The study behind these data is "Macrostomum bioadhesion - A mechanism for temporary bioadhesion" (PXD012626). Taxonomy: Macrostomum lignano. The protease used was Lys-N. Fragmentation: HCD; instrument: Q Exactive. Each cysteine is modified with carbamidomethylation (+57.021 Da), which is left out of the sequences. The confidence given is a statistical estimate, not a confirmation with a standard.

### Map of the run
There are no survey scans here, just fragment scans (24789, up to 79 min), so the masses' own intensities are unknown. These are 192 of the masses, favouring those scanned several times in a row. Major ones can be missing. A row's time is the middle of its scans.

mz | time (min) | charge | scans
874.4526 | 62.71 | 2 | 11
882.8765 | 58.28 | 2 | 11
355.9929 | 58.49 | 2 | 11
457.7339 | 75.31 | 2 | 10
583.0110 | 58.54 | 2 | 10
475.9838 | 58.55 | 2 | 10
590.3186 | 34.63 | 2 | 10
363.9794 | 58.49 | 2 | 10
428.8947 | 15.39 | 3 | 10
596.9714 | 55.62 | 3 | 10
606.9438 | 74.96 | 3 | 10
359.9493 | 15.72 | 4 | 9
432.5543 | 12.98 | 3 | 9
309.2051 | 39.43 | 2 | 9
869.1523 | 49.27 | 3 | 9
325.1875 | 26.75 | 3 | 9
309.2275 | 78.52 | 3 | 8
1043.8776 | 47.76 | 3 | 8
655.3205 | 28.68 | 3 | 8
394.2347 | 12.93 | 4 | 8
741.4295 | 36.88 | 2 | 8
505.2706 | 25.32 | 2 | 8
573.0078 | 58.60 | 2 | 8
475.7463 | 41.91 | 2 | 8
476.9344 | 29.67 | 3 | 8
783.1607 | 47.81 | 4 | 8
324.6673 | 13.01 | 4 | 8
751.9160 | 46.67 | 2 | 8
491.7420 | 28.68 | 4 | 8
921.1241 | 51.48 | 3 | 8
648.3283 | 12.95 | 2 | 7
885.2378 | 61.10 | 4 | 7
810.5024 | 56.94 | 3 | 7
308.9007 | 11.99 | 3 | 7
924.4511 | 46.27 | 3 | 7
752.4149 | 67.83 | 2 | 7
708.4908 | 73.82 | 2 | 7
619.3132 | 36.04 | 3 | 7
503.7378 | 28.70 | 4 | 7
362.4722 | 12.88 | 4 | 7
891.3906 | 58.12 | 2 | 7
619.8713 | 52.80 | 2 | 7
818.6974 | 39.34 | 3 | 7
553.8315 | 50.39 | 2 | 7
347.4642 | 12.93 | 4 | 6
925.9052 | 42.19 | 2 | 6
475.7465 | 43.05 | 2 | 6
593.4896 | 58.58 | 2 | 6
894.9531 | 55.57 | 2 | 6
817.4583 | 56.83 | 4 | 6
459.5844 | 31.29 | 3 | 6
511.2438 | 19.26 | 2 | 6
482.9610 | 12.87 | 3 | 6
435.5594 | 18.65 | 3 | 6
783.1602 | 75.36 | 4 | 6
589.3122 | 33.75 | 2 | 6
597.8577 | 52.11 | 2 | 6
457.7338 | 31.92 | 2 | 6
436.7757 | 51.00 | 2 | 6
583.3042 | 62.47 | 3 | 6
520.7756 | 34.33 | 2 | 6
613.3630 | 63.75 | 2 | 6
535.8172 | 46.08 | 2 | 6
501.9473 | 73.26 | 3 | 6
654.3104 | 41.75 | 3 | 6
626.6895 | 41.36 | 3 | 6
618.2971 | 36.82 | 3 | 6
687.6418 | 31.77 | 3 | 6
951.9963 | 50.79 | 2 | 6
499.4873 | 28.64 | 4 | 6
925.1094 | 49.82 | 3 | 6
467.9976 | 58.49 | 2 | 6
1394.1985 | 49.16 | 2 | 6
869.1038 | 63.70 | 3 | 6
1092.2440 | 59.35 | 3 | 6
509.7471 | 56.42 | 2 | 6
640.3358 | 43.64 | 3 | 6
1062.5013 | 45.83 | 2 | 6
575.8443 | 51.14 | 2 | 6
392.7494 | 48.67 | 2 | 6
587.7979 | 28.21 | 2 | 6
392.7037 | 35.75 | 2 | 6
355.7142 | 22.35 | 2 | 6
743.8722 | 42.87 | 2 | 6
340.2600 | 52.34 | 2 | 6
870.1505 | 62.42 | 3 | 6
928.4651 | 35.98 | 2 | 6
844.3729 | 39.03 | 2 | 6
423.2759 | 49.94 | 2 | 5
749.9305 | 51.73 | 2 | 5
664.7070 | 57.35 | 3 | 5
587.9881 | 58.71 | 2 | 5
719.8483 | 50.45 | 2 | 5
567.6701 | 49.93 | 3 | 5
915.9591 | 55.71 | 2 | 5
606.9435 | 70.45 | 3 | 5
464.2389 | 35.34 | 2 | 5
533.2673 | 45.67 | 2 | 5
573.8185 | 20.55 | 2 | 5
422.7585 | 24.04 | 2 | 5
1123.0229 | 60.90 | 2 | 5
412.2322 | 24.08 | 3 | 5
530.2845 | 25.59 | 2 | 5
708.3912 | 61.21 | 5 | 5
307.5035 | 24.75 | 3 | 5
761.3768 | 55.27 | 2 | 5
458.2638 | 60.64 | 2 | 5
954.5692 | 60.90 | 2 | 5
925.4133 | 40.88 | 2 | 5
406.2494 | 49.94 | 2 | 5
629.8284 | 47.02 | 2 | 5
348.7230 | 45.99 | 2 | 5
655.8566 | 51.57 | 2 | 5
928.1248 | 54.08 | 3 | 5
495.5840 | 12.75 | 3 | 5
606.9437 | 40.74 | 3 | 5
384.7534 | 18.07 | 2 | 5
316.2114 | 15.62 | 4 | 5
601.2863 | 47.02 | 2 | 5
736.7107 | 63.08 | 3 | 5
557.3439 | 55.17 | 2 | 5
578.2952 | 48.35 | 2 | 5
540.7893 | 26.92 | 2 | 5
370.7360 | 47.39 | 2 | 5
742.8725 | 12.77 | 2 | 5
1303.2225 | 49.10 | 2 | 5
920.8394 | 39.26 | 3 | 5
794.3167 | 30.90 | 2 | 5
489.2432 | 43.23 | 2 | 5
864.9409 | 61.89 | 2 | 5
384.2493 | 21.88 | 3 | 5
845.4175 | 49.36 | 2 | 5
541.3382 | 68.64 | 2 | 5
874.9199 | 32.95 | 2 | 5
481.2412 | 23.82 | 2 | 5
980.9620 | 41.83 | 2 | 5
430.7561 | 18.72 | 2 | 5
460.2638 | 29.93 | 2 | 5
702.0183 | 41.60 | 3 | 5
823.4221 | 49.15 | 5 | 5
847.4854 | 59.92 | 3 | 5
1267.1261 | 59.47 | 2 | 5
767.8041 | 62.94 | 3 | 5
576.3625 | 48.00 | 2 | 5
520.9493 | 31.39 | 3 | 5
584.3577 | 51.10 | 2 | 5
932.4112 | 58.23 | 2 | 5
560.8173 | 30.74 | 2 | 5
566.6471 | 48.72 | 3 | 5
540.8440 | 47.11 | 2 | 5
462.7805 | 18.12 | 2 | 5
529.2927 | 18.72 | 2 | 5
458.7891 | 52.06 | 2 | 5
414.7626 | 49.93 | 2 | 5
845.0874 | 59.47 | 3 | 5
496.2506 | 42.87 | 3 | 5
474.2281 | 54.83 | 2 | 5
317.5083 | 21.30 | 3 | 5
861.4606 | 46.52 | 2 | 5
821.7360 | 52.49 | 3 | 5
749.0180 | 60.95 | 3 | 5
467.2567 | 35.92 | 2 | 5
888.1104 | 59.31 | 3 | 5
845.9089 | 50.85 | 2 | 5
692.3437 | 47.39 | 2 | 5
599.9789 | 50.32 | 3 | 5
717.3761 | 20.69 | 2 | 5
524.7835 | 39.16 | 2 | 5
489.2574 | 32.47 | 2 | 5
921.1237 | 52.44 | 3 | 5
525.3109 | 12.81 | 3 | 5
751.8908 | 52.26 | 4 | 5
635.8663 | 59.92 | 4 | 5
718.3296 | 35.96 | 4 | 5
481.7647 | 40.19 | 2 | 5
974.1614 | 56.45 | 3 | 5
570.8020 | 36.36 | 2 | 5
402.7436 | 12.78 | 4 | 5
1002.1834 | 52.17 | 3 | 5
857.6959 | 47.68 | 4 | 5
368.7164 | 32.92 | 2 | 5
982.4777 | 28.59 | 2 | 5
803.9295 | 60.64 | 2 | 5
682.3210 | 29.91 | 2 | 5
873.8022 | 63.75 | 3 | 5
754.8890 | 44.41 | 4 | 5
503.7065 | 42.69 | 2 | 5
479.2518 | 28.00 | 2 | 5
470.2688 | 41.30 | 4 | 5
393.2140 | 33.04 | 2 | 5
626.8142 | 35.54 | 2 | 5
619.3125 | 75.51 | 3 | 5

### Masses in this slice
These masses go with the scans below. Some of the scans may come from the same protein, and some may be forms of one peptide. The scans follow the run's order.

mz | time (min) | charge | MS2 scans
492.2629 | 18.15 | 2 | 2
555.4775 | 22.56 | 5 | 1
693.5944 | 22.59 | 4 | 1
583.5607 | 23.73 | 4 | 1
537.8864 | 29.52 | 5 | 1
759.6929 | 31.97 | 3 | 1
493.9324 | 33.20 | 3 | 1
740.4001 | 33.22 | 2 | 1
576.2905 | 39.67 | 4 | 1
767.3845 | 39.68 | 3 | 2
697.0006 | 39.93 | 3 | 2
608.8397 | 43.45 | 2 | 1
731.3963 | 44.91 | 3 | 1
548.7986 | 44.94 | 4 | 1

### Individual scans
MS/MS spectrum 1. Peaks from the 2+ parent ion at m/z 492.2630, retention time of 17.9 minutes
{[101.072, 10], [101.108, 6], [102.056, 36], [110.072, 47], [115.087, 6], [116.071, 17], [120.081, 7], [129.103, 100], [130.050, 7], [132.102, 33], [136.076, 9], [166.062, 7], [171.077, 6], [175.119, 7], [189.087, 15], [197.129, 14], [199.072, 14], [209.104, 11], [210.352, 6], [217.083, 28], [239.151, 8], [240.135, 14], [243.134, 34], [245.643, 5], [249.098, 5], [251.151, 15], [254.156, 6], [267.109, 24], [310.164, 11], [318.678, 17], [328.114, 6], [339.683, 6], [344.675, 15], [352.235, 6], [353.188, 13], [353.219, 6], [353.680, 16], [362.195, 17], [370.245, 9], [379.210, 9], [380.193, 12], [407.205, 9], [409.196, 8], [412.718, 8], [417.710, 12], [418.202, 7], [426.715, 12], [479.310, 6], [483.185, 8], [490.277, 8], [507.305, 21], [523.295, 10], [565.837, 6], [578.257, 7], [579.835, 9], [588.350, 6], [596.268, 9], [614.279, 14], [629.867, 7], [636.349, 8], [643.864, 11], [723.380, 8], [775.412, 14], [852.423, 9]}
Possible identities:
1. KQIHESEL, 0.99
Peak annotations: Imm-H = 110.072, Imm-E = 102.056, y2-H2O = 243.134, y1 = 132.102, int. ES = 217.083, int. HE = 267.109, b4 = 507.305, b6^2 = 362.195, b5^2 = 318.678, b6-NH3^2 = 353.680, int. IH = 251.151, int. ES-CO = 189.087, y5 = 614.279, b2-NH3 = 240.135, int. ES-H2O = 199.072, b6-H2O^2 = 353.188, b7^2 = 426.715, b7-H2O^2 = 417.710, int. IHE = 380.193, b5-NH3^2 = 310.164, Imm-Q = 101.072, int. QIH = 379.210, b7 = 852.423, y5-H2O = 596.268, b3 = 370.245, b5 = 636.349, int. HESE = 483.185, b2-H2O = 239.151, b6 = 723.380, b4-NH3 = 490.277, b7-NH3^2 = 418.202, b4^2 = 254.156, b3-NH3 = 353.219, a4 = 479.310, b3-H2O = 352.235, a1 = 101.108, b4-NH3^2 = 245.643, int. HE-H2O = 249.098

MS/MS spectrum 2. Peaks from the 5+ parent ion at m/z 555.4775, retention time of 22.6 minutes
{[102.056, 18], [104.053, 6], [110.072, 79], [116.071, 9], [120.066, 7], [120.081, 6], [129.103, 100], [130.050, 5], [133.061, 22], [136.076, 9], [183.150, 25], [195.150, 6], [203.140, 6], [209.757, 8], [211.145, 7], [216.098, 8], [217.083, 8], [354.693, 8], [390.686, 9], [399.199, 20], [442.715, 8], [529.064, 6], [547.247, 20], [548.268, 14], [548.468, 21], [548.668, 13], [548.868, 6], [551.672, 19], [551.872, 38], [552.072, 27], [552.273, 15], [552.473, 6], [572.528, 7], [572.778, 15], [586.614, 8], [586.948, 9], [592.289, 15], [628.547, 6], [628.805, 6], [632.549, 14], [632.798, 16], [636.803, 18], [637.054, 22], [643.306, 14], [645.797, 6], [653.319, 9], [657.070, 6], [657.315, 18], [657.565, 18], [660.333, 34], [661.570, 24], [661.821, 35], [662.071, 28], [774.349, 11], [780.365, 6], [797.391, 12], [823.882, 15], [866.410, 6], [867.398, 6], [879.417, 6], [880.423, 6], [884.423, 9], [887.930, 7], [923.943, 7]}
Possible identities:
1. KVQEARTTNTRDNMELSHLREEN isolated at M+2, 0.90
Peak annotations: Imm-H = 110.072, p-NH3^5 iso1 = 551.872, y5 = 660.333, p-NH3^5 iso2 = 552.072, y1 = 133.061, y4 = 547.247, y6^2 = 399.199, p-NH3^5 = 551.672, Imm-E = 102.056, p-NH3^5 iso3 = 552.273, b15^3 = 592.289, y5-NH3 = 643.306, y6 = 797.391, y7 = 884.423, y6-NH3^2 = 390.686, y7^2 = 442.715, b15^2 = 887.930, b2-NH3 = 211.145, Imm-M = 104.053, y6-NH3 = 780.365, y7-NH3 = 867.398, y7-H2O = 866.410, b15-NH3^2 = 879.417

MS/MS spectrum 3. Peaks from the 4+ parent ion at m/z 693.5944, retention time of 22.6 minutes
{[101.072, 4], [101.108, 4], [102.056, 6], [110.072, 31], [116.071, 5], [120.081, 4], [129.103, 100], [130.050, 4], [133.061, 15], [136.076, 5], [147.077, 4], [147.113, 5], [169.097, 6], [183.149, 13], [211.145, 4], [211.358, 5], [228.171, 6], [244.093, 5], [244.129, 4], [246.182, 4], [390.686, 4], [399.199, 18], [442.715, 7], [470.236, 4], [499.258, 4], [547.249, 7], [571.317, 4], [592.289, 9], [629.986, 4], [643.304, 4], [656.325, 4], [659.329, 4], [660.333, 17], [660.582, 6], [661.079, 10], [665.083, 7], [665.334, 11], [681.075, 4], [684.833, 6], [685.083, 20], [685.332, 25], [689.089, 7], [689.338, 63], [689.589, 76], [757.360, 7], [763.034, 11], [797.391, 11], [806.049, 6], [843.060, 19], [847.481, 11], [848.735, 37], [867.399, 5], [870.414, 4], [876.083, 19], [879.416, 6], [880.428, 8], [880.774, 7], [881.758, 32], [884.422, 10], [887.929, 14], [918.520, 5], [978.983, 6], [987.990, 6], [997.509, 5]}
Possible identities:
1. KVQEARTTNTRDNMELSHLREEN, 0.90
Peak annotations: p-NH3^4 iso1 = 689.589, p-NH3^4 = 689.338, y21^3 = 848.735, y22^3 = 881.758, Imm-H = 110.072, y6^2 = 399.199, y5 = 660.333, y1 = 133.061, b15^2 = 887.929, y6 = 797.391, y19^3 = 763.034, y7 = 884.422, b15^3 = 592.289, y7^2 = 442.715, y4 = 547.249, p-H2O^4 = 689.089, b15-NH3^2 = 879.416, Imm-E = 102.056, b17-H2O^2 = 978.983, b2 = 228.171, b17^2 = 987.990, y20^3 = 806.049, y7-NH3 = 867.399, y2-H2O = 244.093, y8 = 997.509, y8^2 = 499.258, a1 = 101.108, b16^3 = 629.986, y6-NH3^2 = 390.686, y5-NH3 = 643.304, b2-NH3 = 211.145, Imm-Q = 101.072

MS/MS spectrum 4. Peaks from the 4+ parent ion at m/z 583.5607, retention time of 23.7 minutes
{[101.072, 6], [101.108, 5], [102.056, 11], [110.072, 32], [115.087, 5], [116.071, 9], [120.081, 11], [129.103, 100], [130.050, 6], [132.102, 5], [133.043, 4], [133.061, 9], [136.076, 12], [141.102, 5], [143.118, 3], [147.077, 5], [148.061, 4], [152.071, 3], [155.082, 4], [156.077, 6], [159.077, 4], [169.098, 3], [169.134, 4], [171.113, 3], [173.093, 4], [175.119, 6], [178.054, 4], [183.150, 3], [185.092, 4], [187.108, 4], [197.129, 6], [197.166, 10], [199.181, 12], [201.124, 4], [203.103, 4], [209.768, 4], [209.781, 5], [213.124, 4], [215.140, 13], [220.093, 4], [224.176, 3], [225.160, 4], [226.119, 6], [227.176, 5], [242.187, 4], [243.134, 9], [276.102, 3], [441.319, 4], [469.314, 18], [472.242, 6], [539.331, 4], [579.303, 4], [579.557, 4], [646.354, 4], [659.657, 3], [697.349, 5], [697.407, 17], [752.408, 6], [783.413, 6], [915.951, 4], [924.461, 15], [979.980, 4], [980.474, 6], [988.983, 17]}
Possible identities:
1. KLLEGEETRINQHHRTQEL, 0.90
Peak annotations: Imm-H = 110.072, y16^2 = 988.983, y15^2 = 924.461, Imm-E = 102.056, y2-H2O = 243.134, y6 = 783.413, y16-NH3^2 = 980.474, y4-H2O = 472.242, Imm-Q = 101.072, y1 = 132.102, y17^3 = 697.349, a1 = 101.108, b2-NH3 = 225.160, y5 = 646.354, b2 = 242.187, y16-H2O^2 = 979.980, b3-H2O^2 = 169.134, p-NH3^4 iso1 = 579.557, y15-NH3^2 = 915.951, p-NH3^4 = 579.303, y16^3 = 659.657, b2-H2O = 224.176

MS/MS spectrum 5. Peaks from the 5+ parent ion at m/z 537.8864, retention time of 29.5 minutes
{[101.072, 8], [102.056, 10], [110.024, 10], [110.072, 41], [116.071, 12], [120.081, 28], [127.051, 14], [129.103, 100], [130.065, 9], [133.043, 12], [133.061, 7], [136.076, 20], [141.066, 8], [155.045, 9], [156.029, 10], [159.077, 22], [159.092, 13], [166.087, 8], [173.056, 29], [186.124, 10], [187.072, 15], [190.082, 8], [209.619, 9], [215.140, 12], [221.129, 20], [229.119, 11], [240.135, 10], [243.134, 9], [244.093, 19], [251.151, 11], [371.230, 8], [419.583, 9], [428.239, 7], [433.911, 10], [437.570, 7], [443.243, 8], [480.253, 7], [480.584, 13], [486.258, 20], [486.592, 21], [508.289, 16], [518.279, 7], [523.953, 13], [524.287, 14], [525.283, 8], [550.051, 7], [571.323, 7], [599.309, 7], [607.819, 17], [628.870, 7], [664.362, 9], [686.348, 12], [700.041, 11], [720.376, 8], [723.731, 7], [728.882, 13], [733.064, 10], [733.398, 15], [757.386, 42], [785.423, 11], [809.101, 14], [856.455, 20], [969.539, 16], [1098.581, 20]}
Possible identities: unassigned

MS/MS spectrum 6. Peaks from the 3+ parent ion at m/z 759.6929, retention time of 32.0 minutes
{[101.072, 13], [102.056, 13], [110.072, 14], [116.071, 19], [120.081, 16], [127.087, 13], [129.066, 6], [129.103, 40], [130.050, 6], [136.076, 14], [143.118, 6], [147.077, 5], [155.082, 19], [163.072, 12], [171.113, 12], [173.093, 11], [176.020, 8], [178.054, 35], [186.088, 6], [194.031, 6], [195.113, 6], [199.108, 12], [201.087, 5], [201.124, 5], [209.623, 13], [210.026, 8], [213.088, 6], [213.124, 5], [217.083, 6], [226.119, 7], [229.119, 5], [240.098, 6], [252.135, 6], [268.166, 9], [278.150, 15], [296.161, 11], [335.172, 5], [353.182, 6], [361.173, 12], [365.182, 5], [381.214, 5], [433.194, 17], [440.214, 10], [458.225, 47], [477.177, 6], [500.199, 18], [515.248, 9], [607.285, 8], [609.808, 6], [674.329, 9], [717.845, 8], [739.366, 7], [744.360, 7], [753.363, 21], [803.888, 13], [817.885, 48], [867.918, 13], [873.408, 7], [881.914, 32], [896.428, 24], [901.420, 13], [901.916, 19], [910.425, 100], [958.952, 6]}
Possible identities: unidentified

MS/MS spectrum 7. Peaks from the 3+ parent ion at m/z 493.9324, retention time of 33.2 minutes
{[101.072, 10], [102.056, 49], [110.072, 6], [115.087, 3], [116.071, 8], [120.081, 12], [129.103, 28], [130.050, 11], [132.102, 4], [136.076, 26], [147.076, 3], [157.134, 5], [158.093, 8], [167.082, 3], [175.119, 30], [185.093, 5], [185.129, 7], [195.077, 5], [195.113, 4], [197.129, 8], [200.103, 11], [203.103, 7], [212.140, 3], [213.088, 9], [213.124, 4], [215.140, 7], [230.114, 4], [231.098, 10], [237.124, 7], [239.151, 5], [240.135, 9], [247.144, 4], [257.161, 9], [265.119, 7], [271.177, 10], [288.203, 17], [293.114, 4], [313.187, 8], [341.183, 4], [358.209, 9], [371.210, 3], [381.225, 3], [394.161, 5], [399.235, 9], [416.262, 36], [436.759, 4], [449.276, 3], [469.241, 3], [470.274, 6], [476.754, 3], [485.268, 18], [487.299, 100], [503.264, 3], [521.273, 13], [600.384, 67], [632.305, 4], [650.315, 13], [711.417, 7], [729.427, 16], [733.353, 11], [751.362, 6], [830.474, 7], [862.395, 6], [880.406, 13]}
Possible identities:
1. KQTYETELAQLR, 0.99
Peak annotations: y4 = 487.299, y5 = 600.384, Imm-E = 102.056, y3 = 416.262, y1 = 175.119, Imm-Y = 136.076, y2 = 288.203, y6 = 729.427, b7 = 880.406, b4 = 521.273, b5 = 650.315, b6-H2O = 733.353, int. AQ = 200.103, y2-NH3 = 271.177, int. ET = 231.098, Imm-Q = 101.072, b2-NH3 = 240.135, int. ET-H2O = 213.088, b3 = 358.209, b2 = 257.161, y3-NH3 = 399.235, int. LAQ = 313.187, y1-NH3 = 158.093, int. LA = 185.129, int. TY = 265.119, y6-H2O = 711.417, int. TY-CO = 237.124, int. ET-CO = 203.103, y7 = 830.474, y4-NH3 = 470.274, b6 = 751.362, b7-H2O = 862.395, b2-H2O = 239.151, int. LA-CO = 157.134, int. TYE = 394.161, b3-NH3 = 341.183, int. QT = 230.114, b5-H2O = 632.305, int. YE = 293.114, b4-H2O = 503.264

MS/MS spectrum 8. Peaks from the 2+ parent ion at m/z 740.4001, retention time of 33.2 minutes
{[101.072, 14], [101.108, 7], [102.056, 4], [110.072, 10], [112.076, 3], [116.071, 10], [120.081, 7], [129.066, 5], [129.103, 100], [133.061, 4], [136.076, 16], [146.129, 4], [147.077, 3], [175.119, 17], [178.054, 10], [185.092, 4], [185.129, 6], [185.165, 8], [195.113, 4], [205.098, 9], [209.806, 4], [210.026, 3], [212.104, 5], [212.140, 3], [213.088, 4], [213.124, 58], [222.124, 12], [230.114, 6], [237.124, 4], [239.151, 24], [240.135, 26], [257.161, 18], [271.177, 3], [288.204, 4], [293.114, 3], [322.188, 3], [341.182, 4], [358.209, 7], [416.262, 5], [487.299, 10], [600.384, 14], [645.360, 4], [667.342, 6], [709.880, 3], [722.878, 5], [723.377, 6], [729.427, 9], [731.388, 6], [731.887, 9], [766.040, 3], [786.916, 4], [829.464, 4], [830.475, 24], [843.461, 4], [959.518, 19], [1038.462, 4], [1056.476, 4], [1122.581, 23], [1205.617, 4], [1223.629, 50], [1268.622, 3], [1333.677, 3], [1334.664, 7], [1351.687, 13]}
The same neutral mass as scan 7, at another charge and at about the same time. Shared peaks include scan 7's b3, y1, y2, y3, y4, y5, y6 and y7.
Possible identities:
1. KQTYETELAQLR, 0.90
Peak annotations: y10 = 1223.629, b2-NH3 = 240.135, b2-H2O = 239.151, y7 = 830.475, y9 = 1122.581, y8 = 959.518, b2 = 257.161, y1 = 175.119, Imm-Y = 136.076, Imm-Q = 101.072, y5 = 600.384, y11 = 1351.687, y4 = 487.299, y6 = 729.427, p-NH3^2 = 731.887, a1 = 101.108, y11-NH3 = 1334.664, b3 = 358.209, y11-H2O^2 = 667.342, int. QT = 230.114, int. LA = 185.129, p-H2O^2 = 731.388, y3 = 416.262, int. QT-H2O = 212.104, y2 = 288.204, b3-NH3 = 341.182, y10-H2O = 1205.617, Imm-E = 102.056, int. YE = 293.114, y11-H2O = 1333.677, y2-NH3 = 271.177

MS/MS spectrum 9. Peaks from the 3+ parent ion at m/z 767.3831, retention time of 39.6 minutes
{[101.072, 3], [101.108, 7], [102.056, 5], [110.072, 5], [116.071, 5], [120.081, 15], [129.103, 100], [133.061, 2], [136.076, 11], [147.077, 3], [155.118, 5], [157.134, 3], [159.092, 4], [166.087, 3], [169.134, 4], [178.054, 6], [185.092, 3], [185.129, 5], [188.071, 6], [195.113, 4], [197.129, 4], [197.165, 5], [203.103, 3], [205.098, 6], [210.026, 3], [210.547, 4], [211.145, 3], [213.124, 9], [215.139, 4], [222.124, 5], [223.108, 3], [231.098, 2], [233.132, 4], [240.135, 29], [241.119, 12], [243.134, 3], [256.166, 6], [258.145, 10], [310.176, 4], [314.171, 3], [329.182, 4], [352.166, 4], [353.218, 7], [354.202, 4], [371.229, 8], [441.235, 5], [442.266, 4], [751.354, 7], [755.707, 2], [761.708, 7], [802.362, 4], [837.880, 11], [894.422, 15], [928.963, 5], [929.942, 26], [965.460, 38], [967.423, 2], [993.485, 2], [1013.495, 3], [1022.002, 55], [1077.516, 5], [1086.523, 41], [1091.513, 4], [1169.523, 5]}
Possible identities:
1. KELAALAYRDTTSENREFW, 0.99
Peak annotations: y17^2 = 1022.002, y18^2 = 1086.523, y16^2 = 965.460, b2-H2O = 240.135, y15^2 = 929.942, Imm-F = 120.081, y14^2 = 894.422, b2-NH3 = 241.119, y13^2 = 837.880, Imm-Y = 136.076, b2 = 258.145, b4-NH3^2 = 213.124, b3 = 371.229, p-NH3^3 = 761.708, y5 = 751.354, a1 = 101.108, b3-H2O = 353.218, y1 = 205.098, int. LAA = 256.166, y18-H2O^2 = 1077.516, y9 = 1169.523, Imm-E = 102.056, int. LA = 185.129, b4 = 442.266, int. EL-CO = 215.139, y12^2 = 802.362, b3-NH3 = 354.202, Imm-W = 159.092, y2 = 352.166, int. TT = 203.103, int. TT-H2O = 185.092, y17-NH3^2 = 1013.495, int. LA-CO = 157.134, int. EL = 243.134, int. ELA = 314.171, y7 = 967.423

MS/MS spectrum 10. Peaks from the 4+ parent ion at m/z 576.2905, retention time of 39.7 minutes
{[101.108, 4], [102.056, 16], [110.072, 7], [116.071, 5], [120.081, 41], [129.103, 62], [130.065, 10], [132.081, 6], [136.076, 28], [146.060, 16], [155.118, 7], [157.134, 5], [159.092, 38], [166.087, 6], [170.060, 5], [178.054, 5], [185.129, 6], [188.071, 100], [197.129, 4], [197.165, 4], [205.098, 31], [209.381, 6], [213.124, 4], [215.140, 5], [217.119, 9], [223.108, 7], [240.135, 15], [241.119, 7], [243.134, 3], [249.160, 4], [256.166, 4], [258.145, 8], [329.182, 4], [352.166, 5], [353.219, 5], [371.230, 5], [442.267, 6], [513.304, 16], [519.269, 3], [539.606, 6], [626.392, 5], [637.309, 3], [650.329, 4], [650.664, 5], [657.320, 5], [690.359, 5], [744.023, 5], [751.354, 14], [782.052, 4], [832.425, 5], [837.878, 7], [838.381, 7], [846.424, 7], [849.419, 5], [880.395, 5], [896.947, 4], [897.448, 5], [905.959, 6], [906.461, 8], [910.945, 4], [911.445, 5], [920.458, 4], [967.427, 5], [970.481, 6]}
Possible identities:
1. KELAALAYRDTTSENREFW isolated at M+2, 0.99
Peak annotations: Imm-F = 120.081, Imm-W = 159.092, y1 = 205.098, Imm-Y = 136.076, Imm-E = 102.056, b5 = 513.304, b2-H2O = 240.135, y5 = 751.354, b2 = 258.145, y13^2 iso1 = 838.381, b2-NH3 = 241.119, y13^2 = 837.878, b4 = 442.267, y2 = 352.166, b15^2 = 832.425, y7 = 967.427, b17^3 iso1 = 650.664, y6 = 880.395, b3-H2O = 353.219, b6 = 626.392, b3 = 371.230, b4-NH3^2 = 213.124, int. LAA = 256.166, a1 = 101.108, b17^3 = 650.329, y4 = 637.309

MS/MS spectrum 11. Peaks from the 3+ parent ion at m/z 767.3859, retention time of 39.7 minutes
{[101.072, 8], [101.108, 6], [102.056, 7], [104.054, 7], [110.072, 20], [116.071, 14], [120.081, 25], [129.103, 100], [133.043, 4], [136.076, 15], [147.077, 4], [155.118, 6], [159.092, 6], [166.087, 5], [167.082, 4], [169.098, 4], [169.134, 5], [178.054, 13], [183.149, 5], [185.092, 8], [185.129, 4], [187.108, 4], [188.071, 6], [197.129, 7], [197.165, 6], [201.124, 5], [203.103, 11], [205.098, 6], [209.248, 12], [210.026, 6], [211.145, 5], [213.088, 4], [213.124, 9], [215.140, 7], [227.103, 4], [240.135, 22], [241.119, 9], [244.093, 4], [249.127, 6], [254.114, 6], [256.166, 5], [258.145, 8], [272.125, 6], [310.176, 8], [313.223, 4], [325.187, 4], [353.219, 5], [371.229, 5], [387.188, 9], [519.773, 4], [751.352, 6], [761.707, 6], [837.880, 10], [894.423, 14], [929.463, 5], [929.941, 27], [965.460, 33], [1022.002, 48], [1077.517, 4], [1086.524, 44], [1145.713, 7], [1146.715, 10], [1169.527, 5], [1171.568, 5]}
The same precursor as scan 9 and at about the same time. Recurring here: scan 9's y5, y9, y13^2, y14^2, y15^2, y16^2, y17^2 and y18^2.
Possible identities:
1. KELAALAYRDTTSENREFW, 0.99
Peak annotations: y17^2 = 1022.002, y18^2 = 1086.524, y16^2 = 965.460, y15^2 = 929.941, Imm-F = 120.081, b2-H2O = 240.135, Imm-Y = 136.076, y14^2 = 894.423, int. TT = 203.103, y13^2 = 837.880, b2-NH3 = 241.119, b4-NH3^2 = 213.124, int. TT-H2O = 185.092, b2 = 258.145, Imm-E = 102.056, a1 = 101.108, Imm-W = 159.092, p-NH3^3 = 761.707, y5 = 751.352, y1 = 205.098, b3-H2O = 353.219, b3 = 371.229, y9 = 1169.527, int. LAA = 256.166, y18-H2O^2 = 1077.517, int. EN = 244.093, int. LA = 185.129

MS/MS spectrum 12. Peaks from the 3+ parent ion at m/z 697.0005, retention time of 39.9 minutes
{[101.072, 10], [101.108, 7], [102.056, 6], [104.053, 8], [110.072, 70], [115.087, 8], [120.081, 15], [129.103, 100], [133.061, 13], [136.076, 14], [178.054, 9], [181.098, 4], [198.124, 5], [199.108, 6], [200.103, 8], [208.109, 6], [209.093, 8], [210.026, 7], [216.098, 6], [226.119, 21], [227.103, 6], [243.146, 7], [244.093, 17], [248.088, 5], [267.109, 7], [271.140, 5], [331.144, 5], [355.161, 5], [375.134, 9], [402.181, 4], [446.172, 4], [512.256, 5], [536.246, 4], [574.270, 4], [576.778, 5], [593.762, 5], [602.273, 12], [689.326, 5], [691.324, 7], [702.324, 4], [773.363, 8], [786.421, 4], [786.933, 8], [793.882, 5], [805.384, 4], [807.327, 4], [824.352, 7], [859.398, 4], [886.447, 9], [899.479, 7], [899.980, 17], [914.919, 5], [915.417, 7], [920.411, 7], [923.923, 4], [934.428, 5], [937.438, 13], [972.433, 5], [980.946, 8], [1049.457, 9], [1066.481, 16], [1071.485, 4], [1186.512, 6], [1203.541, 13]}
Possible identities:
1. KNEMAQALHEIQREYDN, 0.99
Peak annotations: Imm-H = 110.072, b2-NH3 = 226.119, int. NE = 244.093, y8 = 1066.481, Imm-Y = 136.076, y7 = 937.438, y9 = 1203.541, y1 = 133.061, y9^2 = 602.273, Imm-Q = 101.072, int. NEM = 375.134, y8-NH3 = 1049.457, b8 = 886.447, int. AQ = 200.103, y16^2 = 980.946, b7 = 773.363, Imm-M = 104.053, b2 = 243.146, a1 = 101.108, p-NH3^3 = 691.324, y15-NH3^2 = 915.417, y6 = 824.352, int. HE = 267.109, y7-NH3 = 920.411, y9-NH3 = 1186.512, int. NE-CO = 216.098, Imm-E = 102.056, int. MAQ = 331.144, b9^2 = 512.256, b10^2 = 576.778, y16-NH3^2 = 972.433, b3-NH3 = 355.161, y13^2 = 793.882, int. AQA = 271.140, y2 = 248.088, y15-H2O^2 = 914.919, y9-NH3^2 = 593.762, int. MAQA = 402.181, y15^2 = 923.923, int. NEMA = 446.172, y14^2 = 859.398, b6 = 702.324, y6-NH3 = 807.327, b5 = 574.270

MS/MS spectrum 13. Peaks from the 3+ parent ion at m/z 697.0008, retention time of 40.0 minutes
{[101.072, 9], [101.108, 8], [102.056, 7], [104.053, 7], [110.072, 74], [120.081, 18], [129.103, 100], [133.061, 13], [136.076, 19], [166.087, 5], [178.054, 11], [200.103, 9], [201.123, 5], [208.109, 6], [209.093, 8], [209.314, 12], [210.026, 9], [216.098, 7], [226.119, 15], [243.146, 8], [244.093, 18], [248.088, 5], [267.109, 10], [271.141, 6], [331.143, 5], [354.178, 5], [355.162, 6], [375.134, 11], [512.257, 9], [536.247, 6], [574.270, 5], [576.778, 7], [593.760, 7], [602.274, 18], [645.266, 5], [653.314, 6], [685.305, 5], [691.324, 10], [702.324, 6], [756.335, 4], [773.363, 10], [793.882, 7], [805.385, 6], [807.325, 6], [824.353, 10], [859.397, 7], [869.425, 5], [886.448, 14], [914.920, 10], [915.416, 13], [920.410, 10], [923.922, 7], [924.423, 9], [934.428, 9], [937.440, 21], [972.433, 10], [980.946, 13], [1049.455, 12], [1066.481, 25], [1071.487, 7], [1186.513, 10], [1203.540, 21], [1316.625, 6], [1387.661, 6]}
The same precursor as scan 12 and at about the same time. The peaks in common include scan 12's y7, y8, y9, y9^2, y13^2, y14^2, y15^2 and y16^2.
Possible identities:
1. KNEMAQALHEIQREYDN, 0.99
Peak annotations: Imm-H = 110.072, y8 = 1066.481, y7 = 937.440, y9 = 1203.540, Imm-Y = 136.076, y9^2 = 602.274, int. NE = 244.093, b2-NH3 = 226.119, b8 = 886.448, y15-NH3^2 = 915.416, y1 = 133.061, y16^2 = 980.946, y8-NH3 = 1049.455, int. NEM = 375.134, y7-NH3 = 920.410, int. HE = 267.109, p-NH3^3 = 691.324, y15-H2O^2 = 914.920, b7 = 773.363, y9-NH3 = 1186.513, y16-NH3^2 = 972.433, y6 = 824.353, int. AQ = 200.103, Imm-Q = 101.072, y15^2 iso1 = 924.423, b9^2 = 512.257, a1 = 101.108, b2 = 243.146, y9-NH3^2 = 593.760, Imm-E = 102.056, b10^2 = 576.778, Imm-M = 104.053, y15^2 = 923.922, y13^2 = 793.882, int. NE-CO = 216.098, y14^2 = 859.397, b3-NH3 = 355.162, y10 = 1316.625, b6 = 702.324, y6-NH3 = 807.325, y11 = 1387.661, int. AQA = 271.141, int. MAQ = 331.143, y2 = 248.088, b8-NH3 = 869.425, b5 = 574.270, b3-H2O = 354.178, b6-NH3 = 685.305, b7-NH3 = 756.335

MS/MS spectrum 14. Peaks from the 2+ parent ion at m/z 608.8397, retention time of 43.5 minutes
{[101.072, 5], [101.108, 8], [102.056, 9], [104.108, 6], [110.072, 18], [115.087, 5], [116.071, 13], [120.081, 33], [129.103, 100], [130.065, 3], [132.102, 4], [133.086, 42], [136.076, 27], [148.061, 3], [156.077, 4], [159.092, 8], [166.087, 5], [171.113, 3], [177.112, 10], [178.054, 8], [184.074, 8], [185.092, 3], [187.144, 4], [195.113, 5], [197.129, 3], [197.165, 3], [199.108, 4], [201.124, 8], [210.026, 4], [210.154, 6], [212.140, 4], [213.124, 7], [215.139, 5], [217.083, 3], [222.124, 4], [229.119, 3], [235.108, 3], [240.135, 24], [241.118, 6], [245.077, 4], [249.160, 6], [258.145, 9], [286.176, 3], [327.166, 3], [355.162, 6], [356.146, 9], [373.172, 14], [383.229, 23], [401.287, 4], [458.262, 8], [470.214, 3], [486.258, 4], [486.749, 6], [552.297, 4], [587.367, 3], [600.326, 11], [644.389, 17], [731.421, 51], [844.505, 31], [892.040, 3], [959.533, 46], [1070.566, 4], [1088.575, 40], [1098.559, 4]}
Possible identities:
1. KEDISGWRLL, 0.99
Peak annotations: y6 = 731.421, y8 = 959.533, y9 = 1088.575, y7 = 844.505, b2-H2O = 240.135, y5 = 644.389, b3 = 373.172, p-NH3^2 = 600.326, Imm-E = 102.056, b3-NH3 = 356.146, b2 = 258.145, int. IS = 201.124, Imm-W = 159.092, a1 = 101.108, a4 = 458.262, b2-NH3 = 241.118, b3-H2O = 355.162, b8^2 = 486.749, y9-H2O = 1070.566, int. ED = 245.077, b4 = 486.258, y1 = 132.102, y3 = 401.287, y4 = 587.367, int. ED-CO = 217.083, int. DI = 229.119

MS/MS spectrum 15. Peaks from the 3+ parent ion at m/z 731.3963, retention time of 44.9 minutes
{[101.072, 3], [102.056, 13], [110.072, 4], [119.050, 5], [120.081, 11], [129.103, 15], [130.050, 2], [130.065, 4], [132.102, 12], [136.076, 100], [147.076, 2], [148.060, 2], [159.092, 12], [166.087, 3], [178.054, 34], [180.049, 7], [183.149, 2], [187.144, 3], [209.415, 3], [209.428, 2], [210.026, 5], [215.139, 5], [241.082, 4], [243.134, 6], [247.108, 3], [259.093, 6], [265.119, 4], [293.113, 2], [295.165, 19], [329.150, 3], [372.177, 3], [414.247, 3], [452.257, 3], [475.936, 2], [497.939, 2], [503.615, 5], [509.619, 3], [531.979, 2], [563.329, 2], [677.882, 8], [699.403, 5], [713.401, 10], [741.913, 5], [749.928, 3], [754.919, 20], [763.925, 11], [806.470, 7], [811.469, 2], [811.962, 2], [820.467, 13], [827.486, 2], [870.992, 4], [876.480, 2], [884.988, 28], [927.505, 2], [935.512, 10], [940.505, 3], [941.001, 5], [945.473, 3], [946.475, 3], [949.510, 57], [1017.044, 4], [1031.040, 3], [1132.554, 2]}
Possible identities:
1. KGRLRTDLANTQATLEEYL, 0.99
Peak annotations: Imm-Y = 136.076, b17^2 = 949.510, b16^2 = 884.988, b14-H2O^2 = 754.919, y2 = 295.165, b15^2 = 820.467, Imm-E = 102.056, y1 = 132.102, b14^2 = 763.925, b13^2 = 713.401, b12^2 = 677.882, int. EE = 259.093, int. LE = 243.134, b17-NH3^2 = 941.001, int. TL = 215.139, int. EY-CO = 265.119, int. EE-H2O = 241.082, b18^2 = 1031.040, b17-H2O^2 = 940.505, b7^2 = 414.247, Imm-Q = 101.072, int. TL-CO = 187.144, int. LEE = 372.177, b15-NH3^2 = 811.962, b7 = 827.486, b10^2 = 563.329, b16-NH3^2 = 876.480, int. EY = 293.113, b15-H2O^2 = 811.469

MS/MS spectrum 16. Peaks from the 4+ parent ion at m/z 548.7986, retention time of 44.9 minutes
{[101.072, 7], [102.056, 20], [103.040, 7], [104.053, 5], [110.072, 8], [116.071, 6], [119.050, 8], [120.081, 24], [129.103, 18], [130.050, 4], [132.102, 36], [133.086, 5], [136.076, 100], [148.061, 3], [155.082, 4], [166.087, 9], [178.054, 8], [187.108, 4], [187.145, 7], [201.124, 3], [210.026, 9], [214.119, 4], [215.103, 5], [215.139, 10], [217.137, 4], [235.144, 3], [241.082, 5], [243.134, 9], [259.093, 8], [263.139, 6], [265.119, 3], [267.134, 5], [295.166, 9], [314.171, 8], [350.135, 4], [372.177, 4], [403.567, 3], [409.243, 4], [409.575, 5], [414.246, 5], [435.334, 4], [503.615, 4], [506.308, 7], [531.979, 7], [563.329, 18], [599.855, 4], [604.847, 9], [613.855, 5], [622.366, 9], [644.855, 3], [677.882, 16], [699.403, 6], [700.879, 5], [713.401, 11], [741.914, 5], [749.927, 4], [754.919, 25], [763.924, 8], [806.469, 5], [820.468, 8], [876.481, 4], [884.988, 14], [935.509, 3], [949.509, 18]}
Same neutral mass as scan 15, at another charge and at about the same time. Shared peaks include that scan's b12^2, b13^2, b14^2, b15^2, b16^2, b17^2, y1 and y2.
Possible identities:
1. KGRLRTDLANTQATLEEYL, 0.99
Peak annotations: Imm-Y = 136.076, y1 = 132.102, b14-H2O^2 = 754.919, Imm-E = 102.056, b10^2 = 563.329, b17^2 = 949.509, b12^2 = 677.882, b16^2 = 884.988, b13^2 = 713.401, int. TL = 215.139, b11-H2O^2 = 604.847, int. LE = 243.134, y2 = 295.166, b14^2 = 763.924, b15^2 = 820.468, int. EE = 259.093, Imm-Q = 101.072, b9^2 = 506.308, int. TL-CO = 187.145, b11^3 = 409.575, b11^2 = 613.855, b7^2 = 414.246, int. EE-H2O = 241.082, b16-NH3^2 = 876.481, int. LEE = 372.177

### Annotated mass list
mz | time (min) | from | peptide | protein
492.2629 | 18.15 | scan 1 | KQIHESEL | if1
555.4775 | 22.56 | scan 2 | KVQEARTTNTRDNMELSHLREEN isolated at M+2 | if1
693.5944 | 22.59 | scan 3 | KVQEARTTNTRDNMELSHLREEN | if1
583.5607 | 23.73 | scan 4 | KLLEGEETRINQHHRTQEL | if1
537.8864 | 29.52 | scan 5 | unknown | -
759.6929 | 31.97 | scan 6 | unknown | -
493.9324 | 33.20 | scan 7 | KQTYETELAQLR | if1
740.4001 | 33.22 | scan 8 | KQTYETELAQLR | if1
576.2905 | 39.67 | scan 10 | KELAALAYRDTTSENREFW isolated at M+2 | if1
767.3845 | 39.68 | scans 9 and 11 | KELAALAYRDTTSENREFW | if1
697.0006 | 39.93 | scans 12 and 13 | KNEMAQALHEIQREYDN | if1
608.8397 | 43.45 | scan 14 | KEDISGWRLL | if1
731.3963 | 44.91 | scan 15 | KGRLRTDLANTQATLEEYL | if1
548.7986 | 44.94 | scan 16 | KGRLRTDLANTQATLEEYL | if1

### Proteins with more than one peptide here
- Scans 1, 2, 3, 4, 7, 8, 9, 10, 11, 12, 13, 14, 15 and 16: 8 peptides of Intermediate filament b-like protein (if1, W0GAA8). These scans cover residues 129-140, 259-302, 318-340, 386-404, 426-444 and 515-524 of its 604 residues.